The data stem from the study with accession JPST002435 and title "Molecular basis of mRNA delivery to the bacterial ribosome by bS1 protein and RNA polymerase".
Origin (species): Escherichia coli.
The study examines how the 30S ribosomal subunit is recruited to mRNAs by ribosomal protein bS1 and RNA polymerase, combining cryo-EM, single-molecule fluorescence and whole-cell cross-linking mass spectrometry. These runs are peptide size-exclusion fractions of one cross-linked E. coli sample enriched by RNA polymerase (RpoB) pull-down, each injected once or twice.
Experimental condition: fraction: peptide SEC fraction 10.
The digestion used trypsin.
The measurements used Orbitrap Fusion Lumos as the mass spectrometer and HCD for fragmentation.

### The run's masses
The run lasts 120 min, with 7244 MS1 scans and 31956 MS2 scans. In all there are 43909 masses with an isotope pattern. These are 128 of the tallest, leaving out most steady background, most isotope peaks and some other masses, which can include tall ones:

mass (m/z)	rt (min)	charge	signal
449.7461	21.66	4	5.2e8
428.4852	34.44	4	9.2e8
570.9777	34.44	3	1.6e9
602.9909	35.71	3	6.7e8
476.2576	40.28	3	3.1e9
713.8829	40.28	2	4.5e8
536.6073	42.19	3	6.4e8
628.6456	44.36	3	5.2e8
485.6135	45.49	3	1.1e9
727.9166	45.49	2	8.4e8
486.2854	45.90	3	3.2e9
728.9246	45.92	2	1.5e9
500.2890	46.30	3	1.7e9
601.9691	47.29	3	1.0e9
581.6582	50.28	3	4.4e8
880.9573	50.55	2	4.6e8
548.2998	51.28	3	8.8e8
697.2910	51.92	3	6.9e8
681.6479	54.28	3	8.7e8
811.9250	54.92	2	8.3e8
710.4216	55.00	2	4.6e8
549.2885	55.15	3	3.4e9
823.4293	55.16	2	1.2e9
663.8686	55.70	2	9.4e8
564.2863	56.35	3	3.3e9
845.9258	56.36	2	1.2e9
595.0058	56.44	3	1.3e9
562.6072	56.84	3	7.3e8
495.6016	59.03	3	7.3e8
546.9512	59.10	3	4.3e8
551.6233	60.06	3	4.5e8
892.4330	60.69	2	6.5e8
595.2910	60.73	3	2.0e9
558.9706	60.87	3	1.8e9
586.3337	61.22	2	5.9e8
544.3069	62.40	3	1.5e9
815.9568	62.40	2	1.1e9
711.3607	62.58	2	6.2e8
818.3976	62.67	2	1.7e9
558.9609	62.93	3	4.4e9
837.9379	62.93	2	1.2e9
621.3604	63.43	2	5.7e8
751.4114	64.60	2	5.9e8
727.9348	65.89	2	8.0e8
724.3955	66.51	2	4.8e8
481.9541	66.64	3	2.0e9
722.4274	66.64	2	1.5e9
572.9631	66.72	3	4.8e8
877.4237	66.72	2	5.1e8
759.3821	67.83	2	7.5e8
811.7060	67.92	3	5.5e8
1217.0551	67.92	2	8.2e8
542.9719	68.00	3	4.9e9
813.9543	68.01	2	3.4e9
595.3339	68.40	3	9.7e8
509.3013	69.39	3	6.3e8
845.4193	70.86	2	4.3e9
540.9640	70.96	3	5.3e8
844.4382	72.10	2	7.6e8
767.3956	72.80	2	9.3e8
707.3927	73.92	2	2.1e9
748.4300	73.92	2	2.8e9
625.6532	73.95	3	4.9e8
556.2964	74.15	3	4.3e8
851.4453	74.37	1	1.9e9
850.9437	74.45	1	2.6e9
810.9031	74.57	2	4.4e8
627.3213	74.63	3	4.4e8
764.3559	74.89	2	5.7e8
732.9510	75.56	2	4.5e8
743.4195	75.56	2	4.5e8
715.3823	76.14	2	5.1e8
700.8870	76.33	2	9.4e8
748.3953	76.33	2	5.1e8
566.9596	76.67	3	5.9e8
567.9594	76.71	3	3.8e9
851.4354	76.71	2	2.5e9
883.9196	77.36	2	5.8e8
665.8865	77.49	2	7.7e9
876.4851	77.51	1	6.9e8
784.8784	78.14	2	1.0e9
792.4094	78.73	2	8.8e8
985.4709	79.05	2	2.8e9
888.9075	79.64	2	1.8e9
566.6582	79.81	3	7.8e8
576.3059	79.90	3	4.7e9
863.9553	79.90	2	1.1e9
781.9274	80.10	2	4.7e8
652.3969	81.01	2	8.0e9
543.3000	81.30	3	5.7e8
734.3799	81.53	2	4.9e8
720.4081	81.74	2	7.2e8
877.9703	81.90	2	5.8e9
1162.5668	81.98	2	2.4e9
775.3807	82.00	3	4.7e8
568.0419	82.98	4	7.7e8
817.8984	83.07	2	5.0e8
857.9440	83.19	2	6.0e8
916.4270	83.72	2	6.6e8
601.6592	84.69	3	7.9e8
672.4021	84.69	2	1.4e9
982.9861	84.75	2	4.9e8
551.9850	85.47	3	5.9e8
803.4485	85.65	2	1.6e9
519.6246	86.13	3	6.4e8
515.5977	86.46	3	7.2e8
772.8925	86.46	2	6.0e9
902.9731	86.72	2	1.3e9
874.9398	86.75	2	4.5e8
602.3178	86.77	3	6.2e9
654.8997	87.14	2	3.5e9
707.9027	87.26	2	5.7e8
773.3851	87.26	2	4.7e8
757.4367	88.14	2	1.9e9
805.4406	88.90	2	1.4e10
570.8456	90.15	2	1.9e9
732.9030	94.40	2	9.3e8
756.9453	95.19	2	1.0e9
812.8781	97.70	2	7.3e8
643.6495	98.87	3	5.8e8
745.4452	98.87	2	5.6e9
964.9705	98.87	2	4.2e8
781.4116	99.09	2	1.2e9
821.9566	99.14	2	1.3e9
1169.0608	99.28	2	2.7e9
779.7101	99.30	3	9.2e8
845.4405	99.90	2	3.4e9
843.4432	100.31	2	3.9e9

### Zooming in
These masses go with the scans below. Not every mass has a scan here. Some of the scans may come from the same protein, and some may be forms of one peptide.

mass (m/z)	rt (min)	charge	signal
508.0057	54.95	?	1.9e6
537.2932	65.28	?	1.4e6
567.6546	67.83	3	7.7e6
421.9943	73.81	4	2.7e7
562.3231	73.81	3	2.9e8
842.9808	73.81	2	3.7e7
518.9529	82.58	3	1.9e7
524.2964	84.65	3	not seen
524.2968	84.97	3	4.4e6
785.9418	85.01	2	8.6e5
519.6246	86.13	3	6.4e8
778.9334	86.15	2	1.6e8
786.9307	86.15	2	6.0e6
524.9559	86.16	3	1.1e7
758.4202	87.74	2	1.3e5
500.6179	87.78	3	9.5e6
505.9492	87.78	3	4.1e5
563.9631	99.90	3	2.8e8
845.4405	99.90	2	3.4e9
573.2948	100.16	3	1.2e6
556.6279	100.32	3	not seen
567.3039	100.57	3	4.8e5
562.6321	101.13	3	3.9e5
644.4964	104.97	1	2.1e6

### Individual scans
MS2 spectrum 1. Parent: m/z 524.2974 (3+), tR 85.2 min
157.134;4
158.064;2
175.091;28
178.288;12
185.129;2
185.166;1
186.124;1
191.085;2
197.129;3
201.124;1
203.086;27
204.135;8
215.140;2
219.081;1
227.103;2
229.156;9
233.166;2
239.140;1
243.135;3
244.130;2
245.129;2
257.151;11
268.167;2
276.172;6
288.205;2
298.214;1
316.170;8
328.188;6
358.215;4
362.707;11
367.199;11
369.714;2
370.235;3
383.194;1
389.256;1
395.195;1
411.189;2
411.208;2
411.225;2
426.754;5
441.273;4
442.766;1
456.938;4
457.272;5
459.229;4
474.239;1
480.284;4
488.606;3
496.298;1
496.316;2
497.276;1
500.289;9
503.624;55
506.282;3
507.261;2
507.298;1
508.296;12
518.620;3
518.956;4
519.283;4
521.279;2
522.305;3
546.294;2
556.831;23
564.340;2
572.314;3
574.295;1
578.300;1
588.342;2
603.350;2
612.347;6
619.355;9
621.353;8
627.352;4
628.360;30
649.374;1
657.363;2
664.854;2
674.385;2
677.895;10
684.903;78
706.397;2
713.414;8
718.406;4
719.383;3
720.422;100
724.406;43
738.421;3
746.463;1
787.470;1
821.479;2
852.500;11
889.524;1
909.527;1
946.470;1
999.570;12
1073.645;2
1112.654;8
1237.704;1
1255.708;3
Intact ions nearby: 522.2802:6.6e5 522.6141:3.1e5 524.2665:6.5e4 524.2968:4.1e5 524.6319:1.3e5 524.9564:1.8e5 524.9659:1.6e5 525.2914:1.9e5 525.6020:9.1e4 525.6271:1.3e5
Peptide matches:
#1 MALE(me)LFKPFIYGK | probable
From: DNA-directed RNA polymerase subunit beta' (rpoC, P0A8T8)
Interpreted peaks:
y(2) +GK 204.135
y(3) +Y 367.199
y(4) +I 480.284
y(5) +F 627.352
y(6) +P 724.406
y(6)++ 362.707
y(7) +K 852.500
y(7)++ 426.754
y(8) +F 999.570
y(8)++ 500.289
y(9) +L 1112.654
y(9)++ 556.831
y(10) +E(me) 1255.708
y(10)++ 628.360
y(11)++ +L 684.903
y(11)+++ 456.938
y(12)++ +A 720.422
b(2) +MA 203.086
b(3) +L 316.170
b(4) +E(me) 459.229
b(5) +L 572.314
b(6) +F 719.383
y(2)-H2O 186.124
y(10)-H2O 1237.704
y(10)-H2O++ 619.355
a(2) 175.091
prec-NH3+++ 518.620
AL-CO internal 157.134
AL internal 185.129
LE(me)-CO internal 229.156
LE(me)-H2O internal 239.140
PF internal 245.129
LE(me) internal 257.151
FK internal 276.172
ALE(me) internal 328.188
PFI internal 358.215
LE(me)L internal 370.235
LFK internal 389.256
ALE(me)L internal 441.273
PFIY internal 521.279
PFIYG internal 578.300
y(11)+++ 13C 457.272
prec-NH3+++ 13C 518.956

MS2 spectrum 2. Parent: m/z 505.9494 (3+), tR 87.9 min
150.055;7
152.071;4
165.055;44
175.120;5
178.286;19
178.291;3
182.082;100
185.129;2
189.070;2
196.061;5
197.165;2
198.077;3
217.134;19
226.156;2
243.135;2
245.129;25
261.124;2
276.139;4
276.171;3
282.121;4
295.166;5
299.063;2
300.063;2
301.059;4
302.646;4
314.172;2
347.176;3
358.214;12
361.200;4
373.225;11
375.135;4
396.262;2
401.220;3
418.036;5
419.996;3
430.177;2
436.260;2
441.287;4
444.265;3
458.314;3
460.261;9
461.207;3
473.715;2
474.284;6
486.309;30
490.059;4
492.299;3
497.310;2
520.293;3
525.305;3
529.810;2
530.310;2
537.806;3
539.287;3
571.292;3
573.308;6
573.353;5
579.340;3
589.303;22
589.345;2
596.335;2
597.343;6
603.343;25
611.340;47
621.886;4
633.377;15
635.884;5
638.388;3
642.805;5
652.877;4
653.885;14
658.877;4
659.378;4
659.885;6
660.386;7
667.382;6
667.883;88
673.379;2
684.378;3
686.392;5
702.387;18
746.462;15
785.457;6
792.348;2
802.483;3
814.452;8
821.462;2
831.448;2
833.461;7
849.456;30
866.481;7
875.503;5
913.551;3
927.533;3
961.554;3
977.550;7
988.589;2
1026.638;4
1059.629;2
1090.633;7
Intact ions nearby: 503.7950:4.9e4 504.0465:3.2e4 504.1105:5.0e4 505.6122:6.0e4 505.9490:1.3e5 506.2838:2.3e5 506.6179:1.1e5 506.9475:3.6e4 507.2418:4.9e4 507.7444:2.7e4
Peptide matches:
#1 KM(ox)ALELFKPFIY | secure
From: DNA-directed RNA polymerase subunit beta' (rpoC, P0A8T8)
Interpreted peaks:
y(1) +Y 182.082
y(2) +I 295.166
y(4) +PF 539.287
y(5) +K 667.382
y(6) +F 814.452
y(7) +L 927.533
b(2) +KM(ox) 276.139
b(3) +A 347.176
b(4) +L 460.261
b(5) +E 589.303
b(6) +L 702.387
b(7) +F 849.456
b(8) +K 977.550
b(9)++ +P 537.806
b(10)++ +F 611.340
b(11)++ +I 667.883
b(4)-CH4SO 396.262
b(5)-CH4SO 525.305
b(5)-H2O 571.292
b(6)-CH4SO 638.388
b(6)-H2O 684.378
b(7)-CH4SO 785.457
b(7)-H2O 831.448
b(8)-CH4SO 913.551
b(11)-H2O++ 658.877
a(7) 821.462
AL internal 185.129
PF-CO internal 217.134
KP internal 226.156
LE internal 243.135
PF internal 245.129
FK internal 276.171
ALE internal 314.172
PFI internal 358.214
FKP internal 373.225
M(ox)ALE internal 461.207
LFKP internal 486.309
FKPF internal 520.293
b(11)-H2O++ 13C 659.378
b(11)-H2O++ 13C2 659.885
b(11)-H2O++ 13C3 660.386

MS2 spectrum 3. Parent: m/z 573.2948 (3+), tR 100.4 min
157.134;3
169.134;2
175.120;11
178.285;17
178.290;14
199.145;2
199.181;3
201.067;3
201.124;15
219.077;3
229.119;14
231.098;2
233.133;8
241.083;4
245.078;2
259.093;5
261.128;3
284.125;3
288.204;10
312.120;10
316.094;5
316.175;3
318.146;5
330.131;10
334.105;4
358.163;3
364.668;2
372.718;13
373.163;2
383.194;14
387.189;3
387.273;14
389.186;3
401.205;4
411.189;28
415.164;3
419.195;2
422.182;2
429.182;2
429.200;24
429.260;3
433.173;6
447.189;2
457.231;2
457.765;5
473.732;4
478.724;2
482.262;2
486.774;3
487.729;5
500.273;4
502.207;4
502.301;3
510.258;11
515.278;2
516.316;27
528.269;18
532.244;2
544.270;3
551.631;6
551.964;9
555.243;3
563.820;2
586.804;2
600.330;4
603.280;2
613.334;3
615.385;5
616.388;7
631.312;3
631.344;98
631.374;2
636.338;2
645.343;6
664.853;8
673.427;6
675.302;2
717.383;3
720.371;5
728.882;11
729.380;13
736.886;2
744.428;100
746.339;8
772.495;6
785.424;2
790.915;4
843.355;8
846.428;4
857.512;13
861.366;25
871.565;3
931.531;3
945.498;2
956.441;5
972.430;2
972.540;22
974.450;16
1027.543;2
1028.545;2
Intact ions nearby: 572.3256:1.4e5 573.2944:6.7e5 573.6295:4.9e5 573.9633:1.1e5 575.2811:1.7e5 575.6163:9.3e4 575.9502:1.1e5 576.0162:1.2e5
Peptide matches:
#1 EEAVVW(diox)DILDEVIR | probable
From: DNA-directed RNA polymerase subunit beta' (rpoC, P0A8T8)
Interpreted peaks:
y(1) +R 175.120
y(2) +I 288.204
y(3) +V 387.273
y(4) +E 516.316
y(5) +D 631.344
y(5)++ 316.175
y(6) +L 744.428
y(6)++ 372.718
y(7) +I 857.512
y(7)++ 429.260
y(8) +D 972.540
y(8)++ 486.774
y(10)++ +VW(diox) 645.343
b(2) +EE 259.093
b(3) +A 330.131
b(4) +V 429.200
b(5) +V 528.269
b(6) +W(diox) 746.339
b(7) +D 861.366
b(8) +I 974.450
y(5)-H2O 613.334
y(9)-H2O++ 586.804
y(10)-H2O++ 636.338
b(2)-H2O 241.083
b(3)-H2O 312.120
b(4)-H2O 411.189
b(5)-H2O 510.258
b(7)-H2O 843.355
b(8)-H2O 956.441
a(2) 231.098
a(4) 401.205
a(5) 500.273
VV internal 199.145
DI-CO internal 201.124
DI internal 229.119
DE internal 245.078
VW(diox) internal 318.146
W(diox)D internal 334.105
LDE internal 358.163
VW(diox)D internal 433.173
W(diox)DI internal 447.189
DILD internal 457.231
VVW(diox)D internal 532.244

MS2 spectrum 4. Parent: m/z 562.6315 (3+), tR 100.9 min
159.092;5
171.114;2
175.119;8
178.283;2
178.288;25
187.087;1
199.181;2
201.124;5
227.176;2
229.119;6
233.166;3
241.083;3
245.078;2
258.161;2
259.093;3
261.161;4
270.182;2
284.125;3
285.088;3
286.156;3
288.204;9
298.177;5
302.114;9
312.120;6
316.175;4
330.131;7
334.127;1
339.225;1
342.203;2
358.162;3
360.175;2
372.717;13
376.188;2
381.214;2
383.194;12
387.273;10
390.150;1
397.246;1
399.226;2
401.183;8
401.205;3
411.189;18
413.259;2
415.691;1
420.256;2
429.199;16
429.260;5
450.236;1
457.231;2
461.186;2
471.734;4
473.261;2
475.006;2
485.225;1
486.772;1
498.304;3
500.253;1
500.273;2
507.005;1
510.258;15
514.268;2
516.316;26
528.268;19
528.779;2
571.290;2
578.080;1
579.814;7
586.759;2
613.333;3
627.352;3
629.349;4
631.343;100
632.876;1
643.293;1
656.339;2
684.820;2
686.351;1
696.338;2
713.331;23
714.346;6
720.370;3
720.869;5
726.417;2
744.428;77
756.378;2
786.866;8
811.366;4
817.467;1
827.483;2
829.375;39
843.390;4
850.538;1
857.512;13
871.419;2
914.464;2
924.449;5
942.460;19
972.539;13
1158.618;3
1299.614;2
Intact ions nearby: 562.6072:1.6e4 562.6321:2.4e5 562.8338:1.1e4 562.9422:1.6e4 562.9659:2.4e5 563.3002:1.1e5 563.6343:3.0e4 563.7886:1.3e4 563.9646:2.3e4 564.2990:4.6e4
Against scan 3, the neutral mass is about 31.99 Da lighter. Shared peaks include that scan's y(5), y(5)++, y(6), y(6)++, y(7), y(7)++, y(8) and y(8)++. Shifted by that mass, divided by the ion's charge: scan 3's b(6) to 714.346, b(7) to 829.375, b(8) to 942.460, y(10)++ to 629.349.
Peptide matches:
#1 EEAVVWDILDEVIR | secure
From: DNA-directed RNA polymerase subunit beta' (rpoC, P0A8T8)
Interpreted peaks:
y(1) +R 175.119
y(2) +I 288.204
y(3) +V 387.273
y(4) +E 516.316
y(5) +D 631.343
y(5)++ 316.175
y(6) +L 744.428
y(6)++ 372.717
y(7) +I 857.512
y(7)++ 429.260
y(8) +D 972.539
y(8)++ 486.772
y(9) +W 1158.618
y(9)++ 579.814
y(10)++ +V 629.349
b(2) +EE 259.093
b(3) +A 330.131
b(4) +V 429.199
b(5) +V 528.268
b(6) +W 714.346
b(7) +D 829.375
b(8) +I 942.460
b(11) +LDE 1299.614
y(4)-H2O 498.304
y(5)-H2O 613.333
y(6)-H2O 726.417
y(7)-H2O++ 420.256
b(2)-H2O 241.083
b(3)-H2O 312.120
b(4)-H2O 411.189
b(5)-H2O 510.258
b(6)-H2O 696.338
b(7)-H2O 811.366
b(8)-H2O 924.449
a(4) 401.205
a(5) 500.273
a(6) 686.351
a(8) 914.464
AV internal 171.114
IL-CO internal 199.181
DI-CO internal 201.124
IL internal 227.176
DI internal 229.119
DE internal 245.078
VW-CO internal 258.161
AVV internal 270.182
VW internal 286.156
WD internal 302.114
DIL internal 342.203
LDE internal 358.162
EAVV internal 399.226
VWD internal 401.183
DILD internal 457.231
VVWD internal 500.253
VWDI internal 514.268
immonium W 159.092

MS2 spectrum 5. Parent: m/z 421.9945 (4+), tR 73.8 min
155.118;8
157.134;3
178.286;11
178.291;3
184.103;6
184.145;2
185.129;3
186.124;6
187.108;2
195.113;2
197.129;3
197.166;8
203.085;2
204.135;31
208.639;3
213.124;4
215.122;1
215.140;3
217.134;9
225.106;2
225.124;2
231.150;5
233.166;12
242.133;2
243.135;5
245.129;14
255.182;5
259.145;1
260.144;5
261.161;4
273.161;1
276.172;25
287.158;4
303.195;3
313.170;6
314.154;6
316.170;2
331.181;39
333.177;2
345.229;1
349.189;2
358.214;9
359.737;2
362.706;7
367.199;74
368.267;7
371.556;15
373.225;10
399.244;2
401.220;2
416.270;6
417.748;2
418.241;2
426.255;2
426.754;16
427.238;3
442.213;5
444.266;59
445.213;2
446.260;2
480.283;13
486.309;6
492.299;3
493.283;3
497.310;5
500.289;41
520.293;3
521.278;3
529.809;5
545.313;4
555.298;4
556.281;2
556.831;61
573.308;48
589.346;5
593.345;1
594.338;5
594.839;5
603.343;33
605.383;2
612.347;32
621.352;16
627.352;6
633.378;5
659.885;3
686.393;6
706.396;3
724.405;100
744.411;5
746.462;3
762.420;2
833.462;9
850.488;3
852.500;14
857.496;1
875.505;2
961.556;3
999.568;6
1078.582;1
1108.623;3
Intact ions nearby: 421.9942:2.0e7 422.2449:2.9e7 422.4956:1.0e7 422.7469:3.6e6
Compared with scan 1, this peptide measures about 114.08 Da heavier. The peaks in common include scan 1's y(5), y(6), y(6)++, y(7), y(7)++, y(8), y(8)++ and y(9)++. Shifted by that mass: scan 1's b(4) to 573.308 (b(5) here), b(5) to 686.393 (b(6) here), b(6) to 833.462 (b(7) here).
Peptide matches:
#1 KMALELFKPFIYGK | secure
From: DNA-directed RNA polymerase subunit beta' (rpoC, P0A8T8)
Interpreted peaks:
y(2) +GK 204.135
y(3) +Y 367.199
y(3)++ 184.103
y(4) +I 480.283
y(5) +F 627.352
y(6) +P 724.405
y(6)++ 362.706
y(7) +K 852.500
y(7)++ 426.754
y(8) +F 999.568
y(8)++ 500.289
y(9)++ +L 556.831
y(9)+++ 371.556
y(10)++ +E 621.352
b(2) +KM 260.144
b(3) +A 331.181
b(4) +L 444.266
b(5) +E 573.308
b(5)++ 287.158
b(6) +L 686.393
b(7) +F 833.462
b(8) +K 961.556
b(9)++ +P 529.809
b(10)++ +F 603.343
b(11)++ +I 659.885
y(2)-H2O 186.124
y(2)-NH3 187.108
y(3)-H2O 349.189
y(7)-NH3++ 418.241
y(10)-H2O++ 612.347
b(2)-H2O 242.133
b(3)-H2O 313.170
b(3)-NH3 314.154
b(4)-H2O 426.255
b(4)-NH3 427.238
b(5)-H2O 555.298
b(5)-NH3 556.281
b(10)-H2O++ 594.338
a(4) 416.270
a(5) 545.313
AL-CO internal 157.134
AL internal 185.129
MA internal 203.085
LE-CO internal 215.140
PF-CO internal 217.134
LE-H2O internal 225.124
LF-CO internal 233.166
LE internal 243.135
PF internal 245.129
LF internal 261.161
FK internal 276.172
MAL internal 316.170
PFI internal 358.214
FKP internal 373.225
MALE internal 445.213
LFKP internal 486.309
FKPF internal 520.293
PFIY internal 521.278
b(10)-H2O++ 13C 594.839

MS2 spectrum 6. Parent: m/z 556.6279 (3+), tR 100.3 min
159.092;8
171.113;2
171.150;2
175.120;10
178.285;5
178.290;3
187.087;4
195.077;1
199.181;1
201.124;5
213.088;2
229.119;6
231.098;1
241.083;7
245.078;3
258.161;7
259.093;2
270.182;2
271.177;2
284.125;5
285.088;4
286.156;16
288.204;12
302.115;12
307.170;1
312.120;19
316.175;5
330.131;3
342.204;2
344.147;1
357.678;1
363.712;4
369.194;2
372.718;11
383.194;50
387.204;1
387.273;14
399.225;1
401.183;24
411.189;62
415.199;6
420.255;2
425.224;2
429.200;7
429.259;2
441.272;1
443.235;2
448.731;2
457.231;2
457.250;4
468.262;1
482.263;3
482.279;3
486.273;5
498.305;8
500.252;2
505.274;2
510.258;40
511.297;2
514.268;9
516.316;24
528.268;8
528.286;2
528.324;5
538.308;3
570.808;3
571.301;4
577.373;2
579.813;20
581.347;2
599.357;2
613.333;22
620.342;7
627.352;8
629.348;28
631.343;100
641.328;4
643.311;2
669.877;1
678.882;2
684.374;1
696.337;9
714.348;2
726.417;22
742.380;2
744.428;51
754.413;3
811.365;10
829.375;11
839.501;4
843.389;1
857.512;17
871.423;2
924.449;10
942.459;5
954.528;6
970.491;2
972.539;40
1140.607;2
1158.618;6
Against scan 4, the neutral mass is about 18.01 Da lighter. Shared peaks include that scan's y(3), y(4), y(5), y(5)++, y(6), y(6)++, y(7) and y(7)++. Shifted by that mass, divided by the ion's charge: that scan's b(7) to 811.365, b(8) to 924.449, y(8) to 954.528, y(9) to 1140.607, y(9)++ to 570.808.
Peptide matches:
#1 EEAVVWD(-h2o)ILDEVIR | favoured
From: DNA-directed RNA polymerase subunit beta' (rpoC, P0A8T8), if the peptide is right
Interpreted peaks:
y(1) +R 175.120
y(2) +I 288.204
y(3) +V 387.273
y(4) +E 516.316
y(5) +D 631.343
y(5)++ 316.175
y(6) +L 744.428
y(6)++ 372.718
y(7) +I 857.512
y(7)++ 429.259
y(8) +D(-h2o) 954.528
y(9) +W 1140.607
y(9)++ 570.808
y(10)++ +V 620.342
y(11)++ +V 669.877
b(2) +EE 259.093
b(3) +A 330.131
b(4) +V 429.200
b(5) +V 528.268
b(6) +W 714.348
b(7) +D(-h2o) 811.365
b(8) +I 924.449
y(2)-NH3 271.177
y(4)-H2O 498.305
y(5)-H2O 613.333
y(5)-H2O++ 307.170
y(6)-H2O 726.417
y(6)-H2O++ 363.712
y(7)-H2O 839.501
y(7)-H2O++ 420.255
b(2)-H2O 241.083
b(3)-H2O 312.120
b(4)-H2O 411.189
b(5)-H2O 510.258
b(6)-H2O 696.337
a(2) 231.098
AV internal 171.113
LD-CO internal 201.124
LD internal 229.119
DE internal 245.078
VW-CO internal 258.161
AVV internal 270.182
VW internal 286.156
ILD internal 342.204
DEV internal 344.147
EAVV internal 399.225
LDEV internal 457.231
immonium W 159.092

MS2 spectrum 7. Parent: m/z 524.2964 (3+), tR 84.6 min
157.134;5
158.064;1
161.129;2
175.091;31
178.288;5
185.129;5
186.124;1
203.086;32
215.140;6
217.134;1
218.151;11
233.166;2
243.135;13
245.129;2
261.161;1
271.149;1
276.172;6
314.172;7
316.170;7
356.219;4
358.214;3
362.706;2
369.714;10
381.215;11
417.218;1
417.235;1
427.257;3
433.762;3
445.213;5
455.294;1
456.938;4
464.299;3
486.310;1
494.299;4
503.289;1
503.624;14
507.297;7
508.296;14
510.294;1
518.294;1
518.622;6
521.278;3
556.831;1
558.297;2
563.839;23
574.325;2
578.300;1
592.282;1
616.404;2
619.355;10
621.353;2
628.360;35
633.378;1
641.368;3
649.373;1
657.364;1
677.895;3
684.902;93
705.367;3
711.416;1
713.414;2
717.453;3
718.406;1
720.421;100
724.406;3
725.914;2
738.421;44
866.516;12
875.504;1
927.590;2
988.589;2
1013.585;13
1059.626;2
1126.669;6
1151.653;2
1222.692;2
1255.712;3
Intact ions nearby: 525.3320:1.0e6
Peptide matches: not identified

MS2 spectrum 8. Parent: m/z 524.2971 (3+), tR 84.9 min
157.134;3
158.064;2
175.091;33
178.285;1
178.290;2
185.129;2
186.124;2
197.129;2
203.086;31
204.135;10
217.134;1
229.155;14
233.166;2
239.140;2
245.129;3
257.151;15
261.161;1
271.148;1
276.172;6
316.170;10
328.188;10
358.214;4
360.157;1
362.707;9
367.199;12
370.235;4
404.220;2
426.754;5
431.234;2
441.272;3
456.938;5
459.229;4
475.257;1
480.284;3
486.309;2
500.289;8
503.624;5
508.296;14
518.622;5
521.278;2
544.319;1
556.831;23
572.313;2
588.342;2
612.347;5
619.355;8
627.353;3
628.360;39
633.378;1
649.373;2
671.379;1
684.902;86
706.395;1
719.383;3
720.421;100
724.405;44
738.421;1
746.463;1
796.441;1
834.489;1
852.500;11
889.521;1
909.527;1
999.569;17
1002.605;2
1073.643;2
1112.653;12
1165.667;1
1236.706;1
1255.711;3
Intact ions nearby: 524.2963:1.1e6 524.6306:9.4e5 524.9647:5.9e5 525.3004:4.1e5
The same precursor as scan 1 and at about the same time. Recurring here: scan 1's y(8)++, y(9), y(9)++, y(10), y(10)++, y(11)++, y(11)+++ and y(12)++.
Peptide matches:
#1 MALE(me)LFKPFIYGK | probable
From: DNA-directed RNA polymerase subunit beta' (rpoC, P0A8T8)
Interpreted peaks:
y(2) +GK 204.135
y(3) +Y 367.199
y(4) +I 480.284
y(5) +F 627.353
y(6) +P 724.405
y(6)++ 362.707
y(7) +K 852.500
y(7)++ 426.754
y(8) +F 999.569
y(8)++ 500.289
y(9) +L 1112.653
y(9)++ 556.831
y(10) +E(me) 1255.711
y(10)++ 628.360
y(11)++ +L 684.902
y(11)+++ 456.938
y(12)++ +A 720.421
b(2) +MA 203.086
b(3) +L 316.170
b(4) +E(me) 459.229
b(5) +L 572.313
b(6) +F 719.383
y(2)-H2O 186.124
y(10)-H2O++ 619.355
a(2) 175.091
a(4) 431.234
a(5) 544.319
prec-NH3+++ 518.622
AL-CO internal 157.134
AL internal 185.129
PF-CO internal 217.134
LE(me)-CO internal 229.155
LF-CO internal 233.166
LE(me)-H2O internal 239.140
PF internal 245.129
LE(me) internal 257.151
LF internal 261.161
FK internal 276.172
ALE(me) internal 328.188
PFI internal 358.214
LE(me)L internal 370.235
E(me)LF internal 404.220
ALE(me)L internal 441.272
LFKP internal 486.309
PFIY internal 521.278

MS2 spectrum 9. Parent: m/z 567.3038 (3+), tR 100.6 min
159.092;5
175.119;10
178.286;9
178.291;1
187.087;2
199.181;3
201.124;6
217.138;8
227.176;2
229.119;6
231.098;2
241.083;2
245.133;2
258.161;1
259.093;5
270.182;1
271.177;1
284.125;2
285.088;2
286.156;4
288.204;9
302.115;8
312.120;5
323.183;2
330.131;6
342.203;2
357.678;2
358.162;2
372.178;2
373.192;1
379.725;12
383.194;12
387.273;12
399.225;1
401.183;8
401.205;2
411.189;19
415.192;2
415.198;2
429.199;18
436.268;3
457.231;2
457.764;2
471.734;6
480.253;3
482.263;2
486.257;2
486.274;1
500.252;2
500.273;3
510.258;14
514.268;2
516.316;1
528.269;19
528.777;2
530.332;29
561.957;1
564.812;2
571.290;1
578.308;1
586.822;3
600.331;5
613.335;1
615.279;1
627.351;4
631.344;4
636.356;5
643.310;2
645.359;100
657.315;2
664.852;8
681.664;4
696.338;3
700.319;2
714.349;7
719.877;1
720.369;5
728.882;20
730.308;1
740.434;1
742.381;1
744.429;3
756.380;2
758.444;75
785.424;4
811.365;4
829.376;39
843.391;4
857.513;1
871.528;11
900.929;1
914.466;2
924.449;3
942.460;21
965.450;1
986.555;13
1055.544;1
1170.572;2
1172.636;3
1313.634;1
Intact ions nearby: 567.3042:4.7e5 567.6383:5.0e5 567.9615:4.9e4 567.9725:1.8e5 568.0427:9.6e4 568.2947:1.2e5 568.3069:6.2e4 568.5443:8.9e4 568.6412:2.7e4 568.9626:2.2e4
Relative to scan 4, the neutral mass is about 14.02 Da heavier. Recurring here: that scan's b(4), b(5), b(6), b(7), b(8), y(1), y(2) and y(3). Shifted by that mass, divided by the ion's charge: that scan's b(11) to 1313.634, y(4) to 530.332, y(5) to 645.359, y(5)++ to 323.183, y(6) to 758.444.
Peptide matches:
#1 EEAVVWDILDE(me)VIR | probable
From: DNA-directed RNA polymerase subunit beta' (rpoC, P0A8T8)
Interpreted peaks:
y(1) +R 175.119
y(2) +I 288.204
y(3) +V 387.273
y(4) +E(me) 530.332
y(5) +D 645.359
y(5)++ 323.183
y(6) +L 758.444
y(6)++ 379.725
y(7) +I 871.528
y(7)++ 436.268
y(8) +D 986.555
y(9) +W 1172.636
y(9)++ 586.822
y(10)++ +V 636.356
b(2) +EE 259.093
b(3) +A 330.131
b(4) +V 429.199
b(5) +V 528.269
b(6) +W 714.349
b(7) +D 829.376
b(8) +I 942.460
b(9) +L 1055.544
b(10) +D 1170.572
b(11) +E(me) 1313.634
y(2)-NH3 271.177
y(5)-H2O 627.351
y(6)-H2O 740.434
y(9)-NH3++ 578.308
b(2)-H2O 241.083
b(3)-H2O 312.120
b(4)-H2O 411.189
b(5)-H2O 510.258
b(6)-H2O 696.338
b(7)-H2O 811.365
b(8)-H2O 924.449
a(2) 231.098
a(4) 401.205
a(5) 500.273
a(8) 914.466
IL-CO internal 199.181
DI-CO internal 201.124
IL internal 227.176
DI internal 229.119
VW-CO internal 258.161
AVV internal 270.182
VW internal 286.156
WD internal 302.115
DIL internal 342.203
DE(me)V internal 358.162
LDE(me) internal 372.178
EAVV internal 399.225
VWD internal 401.183
WDI internal 415.198
DILD internal 457.231
VVWD internal 500.252
VWDI internal 514.268
immonium W 159.092

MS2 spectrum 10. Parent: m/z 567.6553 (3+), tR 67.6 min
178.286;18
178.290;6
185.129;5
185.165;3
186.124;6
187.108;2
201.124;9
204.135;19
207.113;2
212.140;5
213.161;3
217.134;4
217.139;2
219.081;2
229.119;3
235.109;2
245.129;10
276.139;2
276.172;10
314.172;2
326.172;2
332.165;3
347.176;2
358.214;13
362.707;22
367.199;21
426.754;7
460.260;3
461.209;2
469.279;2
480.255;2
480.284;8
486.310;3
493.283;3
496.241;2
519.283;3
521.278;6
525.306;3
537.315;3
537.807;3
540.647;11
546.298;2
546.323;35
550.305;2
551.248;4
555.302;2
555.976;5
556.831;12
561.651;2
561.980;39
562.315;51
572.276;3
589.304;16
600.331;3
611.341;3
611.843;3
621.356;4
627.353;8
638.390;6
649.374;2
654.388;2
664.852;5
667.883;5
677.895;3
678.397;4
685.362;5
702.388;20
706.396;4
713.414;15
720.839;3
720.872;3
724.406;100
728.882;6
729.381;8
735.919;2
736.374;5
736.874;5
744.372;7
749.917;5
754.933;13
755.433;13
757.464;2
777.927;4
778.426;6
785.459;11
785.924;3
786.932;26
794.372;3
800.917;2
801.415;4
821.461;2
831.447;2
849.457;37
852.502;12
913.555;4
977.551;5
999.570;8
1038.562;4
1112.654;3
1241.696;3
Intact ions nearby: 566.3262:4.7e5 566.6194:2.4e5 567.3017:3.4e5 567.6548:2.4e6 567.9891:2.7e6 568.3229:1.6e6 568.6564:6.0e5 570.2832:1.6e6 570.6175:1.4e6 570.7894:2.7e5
Against scan 5, the neutral mass is about 16.00 Da heavier. The peaks in common include that scan's y(5), y(6), y(6)++, y(7), y(7)++, y(8), y(9)++ and y(10)++. Moved by the same mass: scan 5's b(2) to 276.139, b(3) to 347.176, b(4) to 460.260, b(5) to 589.304, b(6) to 702.388.
Peptide matches:
#1 KM(ox)ALELFKPFIYGK | secure
From: DNA-directed RNA polymerase subunit beta' (rpoC, P0A8T8)
Interpreted peaks:
y(2) +GK 204.135
y(3) +Y 367.199
y(4) +I 480.284
y(5) +F 627.353
y(6) +P 724.406
y(6)++ 362.707
y(7) +K 852.502
y(7)++ 426.754
y(8) +F 999.570
y(9) +L 1112.654
y(9)++ 556.831
y(10) +E 1241.696
y(10)++ 621.356
y(11)++ +L 677.895
y(12)++ +A 713.414
y(13)++ +M(ox) 786.932
b(2) +KM(ox) 276.139
b(3) +A 347.176
b(4) +L 460.260
b(5) +E 589.304
b(6) +L 702.388
b(7) +F 849.457
b(8) +K 977.551
b(9)++ +P 537.807
b(10)++ +F 611.341
b(11)++ +I 667.883
b(13)++ +YG 777.927
y(2)-H2O 186.124
y(2)-NH3 187.108
y(13)-CH4SO++ 754.933
y(13)-NH3++ 778.426
b(2)-CH4SO 212.140
b(5)-CH4SO 525.306
b(5)-NH3 572.276
b(6)-CH4SO 638.390
b(6)-NH3 685.362
b(7)-CH4SO 785.459
b(7)-H2O 831.447
b(8)-CH4SO 913.555
a(7) 821.461
prec-CH4SO+++ 546.323
prec-H2O+++ 561.651
prec-NH3+++ 561.980
AL internal 185.129
PF-CO internal 217.134
M(ox)A internal 219.081
PF internal 245.129
FK internal 276.172
ALE internal 314.172
M(ox)AL internal 332.165
PFI internal 358.214
M(ox)ALE internal 461.209
LFKP internal 486.310
PFIY internal 521.278
prec-NH3+++ 13C 562.315
b(10)++ 13C 611.843
y(11)++ 13C 678.397
y(13)-CH4SO++ 13C 755.433

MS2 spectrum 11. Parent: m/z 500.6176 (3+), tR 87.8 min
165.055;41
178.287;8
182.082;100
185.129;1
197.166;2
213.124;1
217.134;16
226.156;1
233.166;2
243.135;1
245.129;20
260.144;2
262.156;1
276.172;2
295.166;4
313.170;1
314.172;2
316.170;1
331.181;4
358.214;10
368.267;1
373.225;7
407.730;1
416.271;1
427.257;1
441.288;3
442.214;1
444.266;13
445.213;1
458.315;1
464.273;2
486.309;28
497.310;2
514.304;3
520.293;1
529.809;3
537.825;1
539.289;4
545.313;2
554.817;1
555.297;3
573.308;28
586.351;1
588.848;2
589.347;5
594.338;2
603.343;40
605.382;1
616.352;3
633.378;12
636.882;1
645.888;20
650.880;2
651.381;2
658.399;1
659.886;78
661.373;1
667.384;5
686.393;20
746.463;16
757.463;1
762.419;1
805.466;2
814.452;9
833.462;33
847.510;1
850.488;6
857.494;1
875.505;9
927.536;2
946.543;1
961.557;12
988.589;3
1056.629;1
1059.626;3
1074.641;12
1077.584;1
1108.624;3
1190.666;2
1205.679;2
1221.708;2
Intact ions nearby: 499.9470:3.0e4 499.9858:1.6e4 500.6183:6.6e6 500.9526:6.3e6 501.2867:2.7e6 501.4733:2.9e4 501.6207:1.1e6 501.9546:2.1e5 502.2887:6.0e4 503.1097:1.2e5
Compared with scan 2, the neutral mass is about 16.00 Da lighter. Recurring here: scan 2's y(1), y(2), y(4), y(5), y(6) and y(7). Moved by the same mass: scan 2's b(2) to 260.144, b(3) to 331.181, b(4) to 444.266, b(5) to 573.308, b(6) to 686.393.
Peptide matches:
#1 KMALELFKPFIY | secure
From: DNA-directed RNA polymerase subunit beta' (rpoC, P0A8T8)
Interpreted peaks:
y(1) +Y 182.082
y(2) +I 295.166
y(4) +PF 539.289
y(5) +K 667.384
y(6) +F 814.452
y(6)++ 407.730
y(7) +L 927.536
y(7)++ 464.273
b(2) +KM 260.144
b(3) +A 331.181
b(4) +L 444.266
b(5) +E 573.308
b(6) +L 686.393
b(7) +F 833.462
b(8) +K 961.557
b(9)++ +P 529.809
b(10) +F 1205.679
b(10)++ 603.343
b(11)++ +I 659.886
b(3)-H2O 313.170
b(5)-H2O 555.297
b(10)-H2O++ 594.338
b(11)-H2O++ 650.880
a(4) 416.271
a(5) 545.313
a(6) 658.399
a(7) 805.466
AL internal 185.129
PF-CO internal 217.134
KP internal 226.156
LE internal 243.135
PF internal 245.129
FK internal 276.172
ALE internal 314.172
MAL internal 316.170
PFI internal 358.214
FKP internal 373.225
ALEL internal 427.257
MALE internal 445.213
LFKP internal 486.309
FKPF internal 520.293
b(11)-H2O++ 13C 651.381

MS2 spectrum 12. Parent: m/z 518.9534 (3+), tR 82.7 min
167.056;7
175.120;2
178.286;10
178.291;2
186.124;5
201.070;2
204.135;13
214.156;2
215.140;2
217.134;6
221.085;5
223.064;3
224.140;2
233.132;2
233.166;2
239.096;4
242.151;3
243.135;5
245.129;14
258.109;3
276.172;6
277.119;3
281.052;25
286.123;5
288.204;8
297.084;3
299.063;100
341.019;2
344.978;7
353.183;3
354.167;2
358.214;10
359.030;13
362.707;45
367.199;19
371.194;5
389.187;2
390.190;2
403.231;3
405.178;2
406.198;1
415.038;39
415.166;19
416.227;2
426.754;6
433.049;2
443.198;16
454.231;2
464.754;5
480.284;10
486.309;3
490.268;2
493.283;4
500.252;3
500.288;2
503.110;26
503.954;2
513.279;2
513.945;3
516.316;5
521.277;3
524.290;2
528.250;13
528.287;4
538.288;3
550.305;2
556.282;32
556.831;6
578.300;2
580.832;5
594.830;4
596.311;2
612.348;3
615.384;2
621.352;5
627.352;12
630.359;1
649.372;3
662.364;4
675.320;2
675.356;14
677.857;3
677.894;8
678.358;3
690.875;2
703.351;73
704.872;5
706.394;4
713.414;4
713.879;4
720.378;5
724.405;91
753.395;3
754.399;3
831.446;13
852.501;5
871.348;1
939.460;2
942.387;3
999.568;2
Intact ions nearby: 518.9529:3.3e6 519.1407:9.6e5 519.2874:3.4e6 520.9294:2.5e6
Peptide matches: none found

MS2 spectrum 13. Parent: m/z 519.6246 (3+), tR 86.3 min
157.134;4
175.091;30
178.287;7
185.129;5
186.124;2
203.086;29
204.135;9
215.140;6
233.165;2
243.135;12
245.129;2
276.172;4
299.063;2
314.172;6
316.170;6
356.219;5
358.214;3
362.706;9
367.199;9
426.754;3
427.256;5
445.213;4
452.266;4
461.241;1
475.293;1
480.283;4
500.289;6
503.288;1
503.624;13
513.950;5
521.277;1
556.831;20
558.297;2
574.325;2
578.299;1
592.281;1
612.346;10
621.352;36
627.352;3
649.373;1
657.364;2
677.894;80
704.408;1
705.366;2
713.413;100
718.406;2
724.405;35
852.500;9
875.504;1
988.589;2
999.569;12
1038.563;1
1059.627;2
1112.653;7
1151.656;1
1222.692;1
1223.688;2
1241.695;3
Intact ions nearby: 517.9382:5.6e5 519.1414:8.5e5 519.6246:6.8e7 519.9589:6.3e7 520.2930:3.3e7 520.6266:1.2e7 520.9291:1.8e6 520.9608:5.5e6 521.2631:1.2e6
Relative to scan 8, this peptide measures about 14.02 Da lighter. Shared peaks include that scan's y(6), y(6)++, y(7), y(7)++, y(8), y(8)++, y(9) and y(9)++. Shifted by that mass, divided by the ion's charge: scan 8's b(4) to 445.213, b(5) to 558.297, b(6) to 705.366, y(10) to 1241.695, y(10)++ to 621.352.
Peptide matches:
#1 MALELFKPFIYGK | secure
From: DNA-directed RNA polymerase subunit beta' (rpoC, P0A8T8)
Interpreted peaks:
y(2) +GK 204.135
y(3) +Y 367.199
y(4) +I 480.283
y(5) +F 627.352
y(6) +P 724.405
y(6)++ 362.706
y(7) +K 852.500
y(7)++ 426.754
y(8) +F 999.569
y(8)++ 500.289
y(9) +L 1112.653
y(9)++ 556.831
y(10) +E 1241.695
y(10)++ 621.352
y(11)++ +L 677.894
y(11)+++ 452.266
y(12)++ +A 713.413
b(2) +MA 203.086
b(3) +L 316.170
b(4) +E 445.213
b(5) +L 558.297
b(6) +F 705.366
y(2)-H2O 186.124
y(10)-H2O 1223.688
y(10)-H2O++ 612.346
y(12)-H2O++ 704.408
a(2) 175.091
prec-NH3+++ 513.950
AL-CO internal 157.134
AL internal 185.129
LE-CO internal 215.140
LE internal 243.135
PF internal 245.129
FK internal 276.172
ALE internal 314.172
LEL internal 356.219
PFI internal 358.214
ALEL internal 427.256
LELF internal 503.288
PFIY internal 521.277
PFIYG internal 578.299

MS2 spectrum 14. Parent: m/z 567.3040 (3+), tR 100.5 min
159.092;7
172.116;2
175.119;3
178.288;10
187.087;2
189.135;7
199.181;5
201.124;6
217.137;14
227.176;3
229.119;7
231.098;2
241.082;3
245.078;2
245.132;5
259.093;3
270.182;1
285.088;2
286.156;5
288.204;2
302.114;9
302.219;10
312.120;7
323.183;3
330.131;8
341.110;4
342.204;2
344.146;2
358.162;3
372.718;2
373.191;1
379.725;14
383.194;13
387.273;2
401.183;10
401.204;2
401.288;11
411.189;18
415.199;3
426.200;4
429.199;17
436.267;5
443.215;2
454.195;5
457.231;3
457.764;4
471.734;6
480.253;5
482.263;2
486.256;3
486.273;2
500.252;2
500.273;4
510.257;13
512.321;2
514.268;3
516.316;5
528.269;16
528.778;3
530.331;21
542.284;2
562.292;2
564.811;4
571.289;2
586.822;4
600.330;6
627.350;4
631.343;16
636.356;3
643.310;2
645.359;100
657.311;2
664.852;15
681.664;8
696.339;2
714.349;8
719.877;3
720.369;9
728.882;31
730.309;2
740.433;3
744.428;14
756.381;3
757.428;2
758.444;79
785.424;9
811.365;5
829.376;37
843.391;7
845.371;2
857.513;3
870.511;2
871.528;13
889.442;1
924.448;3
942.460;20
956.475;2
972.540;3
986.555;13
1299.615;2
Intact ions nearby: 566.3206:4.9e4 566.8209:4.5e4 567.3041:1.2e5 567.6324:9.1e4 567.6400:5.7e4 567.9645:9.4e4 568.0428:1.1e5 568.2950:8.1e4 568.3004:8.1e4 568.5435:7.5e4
Same precursor as scan 9 and at about the same time. A modification may sit on another residue here, which would move the fragments between the two sites. The peaks in common include that scan's y(5)++, y(6), y(6)++, y(7), y(7)++, y(8), y(9)++ and y(10)++.
Peptide matches:
#1 EEAVVWDILDEVIR(me) | uncertain
#2 EEAVVWDILDE(me)VIR | outside chance
Same sequence; the site is what is uncertain.
From: DNA-directed RNA polymerase subunit beta' (rpoC, P0A8T8)
Interpreted peaks, assuming the first:
y(1) +R(me) 189.135
y(2) +I 302.219
y(3) +V 401.288
y(4) +E 530.331
y(5) +D 645.359
y(5)++ 323.183
y(6) +L 758.444
y(6)++ 379.725
y(7) +I 871.528
y(7)++ 436.267
y(8) +D 986.555
y(9)++ +W 586.822
y(10)++ +V 636.356
b(2) +EE 259.093
b(3) +A 330.131
b(4) +V 429.199
b(5) +V 528.269
b(6) +W 714.349
b(7) +D 829.376
b(8) +I 942.460
b(11) +LDE 1299.615
y(4)-H2O 512.321
y(5)-H2O 627.350
y(6)-H2O 740.433
b(2)-H2O 241.082
b(3)-H2O 312.120
b(4)-H2O 411.189
b(5)-H2O 510.257
b(6)-H2O 696.339
b(7)-H2O 811.365
b(8)-H2O 924.448
a(2) 231.098
a(4) 401.204
a(5) 500.273
IL-CO internal 199.181
DI-CO internal 201.124
IL internal 227.176
DI internal 229.119
DE internal 245.078
AVV internal 270.182
VW internal 286.156
WD internal 302.114
DIL internal 342.204
DEV internal 344.146
LDE internal 358.162
VWD internal 401.183
WDI internal 415.199
DILD internal 457.231
VVWD internal 500.252
VWDI internal 514.268
immonium W 159.092

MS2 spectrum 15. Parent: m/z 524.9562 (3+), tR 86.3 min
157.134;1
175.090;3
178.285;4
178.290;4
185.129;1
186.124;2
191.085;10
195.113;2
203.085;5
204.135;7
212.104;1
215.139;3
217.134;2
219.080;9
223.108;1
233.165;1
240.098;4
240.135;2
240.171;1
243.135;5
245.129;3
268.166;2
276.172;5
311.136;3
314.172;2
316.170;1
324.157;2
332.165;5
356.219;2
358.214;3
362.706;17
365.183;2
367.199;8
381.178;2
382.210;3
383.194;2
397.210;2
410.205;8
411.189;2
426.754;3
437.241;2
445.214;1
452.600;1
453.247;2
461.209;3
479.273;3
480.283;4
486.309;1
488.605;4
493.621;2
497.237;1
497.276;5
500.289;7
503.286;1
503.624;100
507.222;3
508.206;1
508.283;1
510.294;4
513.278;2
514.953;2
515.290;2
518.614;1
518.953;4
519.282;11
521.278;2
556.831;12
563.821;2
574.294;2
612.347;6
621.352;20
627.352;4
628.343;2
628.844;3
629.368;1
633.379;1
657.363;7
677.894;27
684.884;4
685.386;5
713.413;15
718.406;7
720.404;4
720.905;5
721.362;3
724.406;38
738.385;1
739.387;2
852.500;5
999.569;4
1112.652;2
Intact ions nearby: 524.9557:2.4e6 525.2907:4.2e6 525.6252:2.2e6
Against scan 13, the neutral mass is about 15.99 Da heavier. The peaks in common include that scan's y(7)++, y(8), y(8)++, y(9), y(9)++, y(10)++, y(11)++ and y(12)++. Shifted by that mass: that scan's b(2) to 219.080, b(3) to 332.165, b(4) to 461.209, b(5) to 574.294, b(6) to 721.362.
Peptide matches:
#1 M(ox)ALELFKPFIYGK | secure
From: DNA-directed RNA polymerase subunit beta' (rpoC, P0A8T8)
Interpreted peaks:
y(2) +GK 204.135
y(3) +Y 367.199
y(4) +I 480.283
y(5) +F 627.352
y(6) +P 724.406
y(6)++ 362.706
y(7) +K 852.500
y(7)++ 426.754
y(8) +F 999.569
y(8)++ 500.289
y(9) +L 1112.652
y(9)++ 556.831
y(10)++ +E 621.352
y(11)++ +L 677.894
y(12)++ +A 713.413
b(2) +M(ox)A 219.080
b(3) +L 332.165
b(4) +E 461.209
b(5) +L 574.294
b(6) +F 721.362
y(2)-H2O 186.124
y(10)-H2O++ 612.347
b(3)-CH4SO 268.166
b(4)-CH4SO 397.210
b(5)-CH4SO 510.294
b(6)-CH4SO 657.363
a(2) 191.085
prec-CH4SO+++ 503.624
prec-H2O+++ 518.953
prec-NH3+++ 519.282
AL-CO internal 157.134
AL internal 185.129
LE-CO internal 215.139
PF-CO internal 217.134
LE internal 243.135
PF internal 245.129
FK internal 276.172
ALE internal 314.172
LEL internal 356.219
PFI internal 358.214
LFKP internal 486.309
LELF internal 503.286
PFIY internal 521.278

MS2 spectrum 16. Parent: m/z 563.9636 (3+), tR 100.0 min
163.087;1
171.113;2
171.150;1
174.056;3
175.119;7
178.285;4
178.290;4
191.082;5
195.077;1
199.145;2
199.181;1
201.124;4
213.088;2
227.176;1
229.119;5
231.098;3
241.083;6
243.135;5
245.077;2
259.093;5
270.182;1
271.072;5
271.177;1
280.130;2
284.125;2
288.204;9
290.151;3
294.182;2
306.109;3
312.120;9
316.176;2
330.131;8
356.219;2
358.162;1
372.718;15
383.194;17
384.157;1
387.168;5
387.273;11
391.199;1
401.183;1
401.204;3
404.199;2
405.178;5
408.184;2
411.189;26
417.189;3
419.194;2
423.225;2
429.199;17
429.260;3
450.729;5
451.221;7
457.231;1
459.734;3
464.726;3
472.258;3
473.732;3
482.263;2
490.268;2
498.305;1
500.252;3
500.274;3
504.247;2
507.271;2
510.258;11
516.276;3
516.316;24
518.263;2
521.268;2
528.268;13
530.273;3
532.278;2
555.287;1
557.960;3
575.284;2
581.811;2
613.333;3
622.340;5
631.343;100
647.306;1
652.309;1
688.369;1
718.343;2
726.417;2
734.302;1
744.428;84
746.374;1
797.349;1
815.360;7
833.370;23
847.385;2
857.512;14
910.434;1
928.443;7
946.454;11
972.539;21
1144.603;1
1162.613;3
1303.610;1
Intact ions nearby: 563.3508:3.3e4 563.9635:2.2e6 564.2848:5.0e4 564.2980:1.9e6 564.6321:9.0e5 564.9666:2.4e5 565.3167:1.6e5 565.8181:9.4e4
Compared with scan 4, the neutral mass is about 4.00 Da heavier. The peaks in common include that scan's y(4), y(5), y(5)++, y(6), y(6)++, y(7), y(7)++ and y(8). Moved by the same mass: that scan's b(6) to 718.343, b(7) to 833.370, b(8) to 946.454, b(11) to 1303.610, y(9) to 1162.613.
Peptide matches:
#1 EEAVVW(kyn)DILDEVIR | probable
From: DNA-directed RNA polymerase subunit beta' (rpoC, P0A8T8)
Interpreted peaks:
y(1) +R 175.119
y(2) +I 288.204
y(3) +V 387.273
y(4) +E 516.316
y(5) +D 631.343
y(5)++ 316.176
y(6) +L 744.428
y(6)++ 372.718
y(7) +I 857.512
y(7)++ 429.260
y(8) +D 972.539
y(9) +W(kyn) 1162.613
y(9)++ 581.811
b(2) +EE 259.093
b(3) +A 330.131
b(4) +V 429.199
b(5) +V 528.268
b(6) +W(kyn) 718.343
b(7) +D 833.370
b(8) +I 946.454
b(11) +LDE 1303.610
y(2)-NH3 271.177
y(4)-H2O 498.305
y(5)-H2O 613.333
y(6)-H2O 726.417
y(9)-H2O 1144.603
y(10)-H2O++ 622.340
b(2)-H2O 241.083
b(3)-H2O 312.120
b(4)-H2O 411.189
b(5)-H2O 510.258
b(7)-H2O 815.360
b(8)-H2O 928.443
a(2) 231.098
a(4) 401.204
a(5) 500.274
prec-H2O+++ 557.960
AV internal 171.113
VV-CO internal 171.150
VV internal 199.145
IL-CO internal 199.181
DI-CO internal 201.124
IL internal 227.176
DI internal 229.119
DE internal 245.077
AVV internal 270.182
VW(kyn) internal 290.151
W(kyn)D internal 306.109
LDE internal 358.162
VW(kyn)D internal 405.178
W(kyn)DI internal 419.194
DILD internal 457.231
VVW(kyn)D internal 504.247
VW(kyn)DI internal 518.263
W(kyn)DIL internal 532.278

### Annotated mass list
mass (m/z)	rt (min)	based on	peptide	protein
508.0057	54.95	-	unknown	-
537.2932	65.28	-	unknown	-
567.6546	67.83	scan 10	KM(ox)ALELFKPFIYGK	rpoC
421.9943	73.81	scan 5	KMALELFKPFIYGK	rpoC
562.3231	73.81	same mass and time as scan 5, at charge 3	KMALELFKPFIYGK	rpoC
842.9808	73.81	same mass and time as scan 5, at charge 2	KMALELFKPFIYGK	rpoC
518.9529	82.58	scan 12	unknown	-
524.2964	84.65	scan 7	unknown	-
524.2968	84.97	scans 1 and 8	MALE(me)LFKPFIYGK	rpoC
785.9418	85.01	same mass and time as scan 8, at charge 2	MALE(me)LFKPFIYGK	rpoC
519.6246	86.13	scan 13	MALELFKPFIYGK	rpoC
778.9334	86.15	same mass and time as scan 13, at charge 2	MALELFKPFIYGK	rpoC
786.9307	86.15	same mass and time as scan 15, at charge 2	M(ox)ALELFKPFIYGK	rpoC
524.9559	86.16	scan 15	M(ox)ALELFKPFIYGK	rpoC
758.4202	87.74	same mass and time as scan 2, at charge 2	KM(ox)ALELFKPFIY	rpoC
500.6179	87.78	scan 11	KMALELFKPFIY	rpoC
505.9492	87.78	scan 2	KM(ox)ALELFKPFIY	rpoC
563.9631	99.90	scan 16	EEAVVW(kyn)DILDEVIR	rpoC
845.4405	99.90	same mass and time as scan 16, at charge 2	EEAVVW(kyn)DILDEVIR	rpoC
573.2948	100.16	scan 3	EEAVVW(diox)DILDEVIR	rpoC
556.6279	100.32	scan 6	EEAVVWD(-h2o)ILDEVIR (uncertain)	rpoC, if the peptide is right
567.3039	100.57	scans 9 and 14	EEAVVWDILDE(me)VIR	rpoC
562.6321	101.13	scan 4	EEAVVWDILDEVIR	rpoC
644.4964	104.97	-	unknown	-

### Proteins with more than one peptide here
- Scans 1, 2, 3, 4, 5, 8, 9, 10, 11, 13, 14, 15 and 16: 4 peptides of DNA-directed RNA polymerase subunit beta' (rpoC, P0A8T8). These scans cover residues 371-384 and 404-417 of its 1407 residues. Scan 6 may belong here too.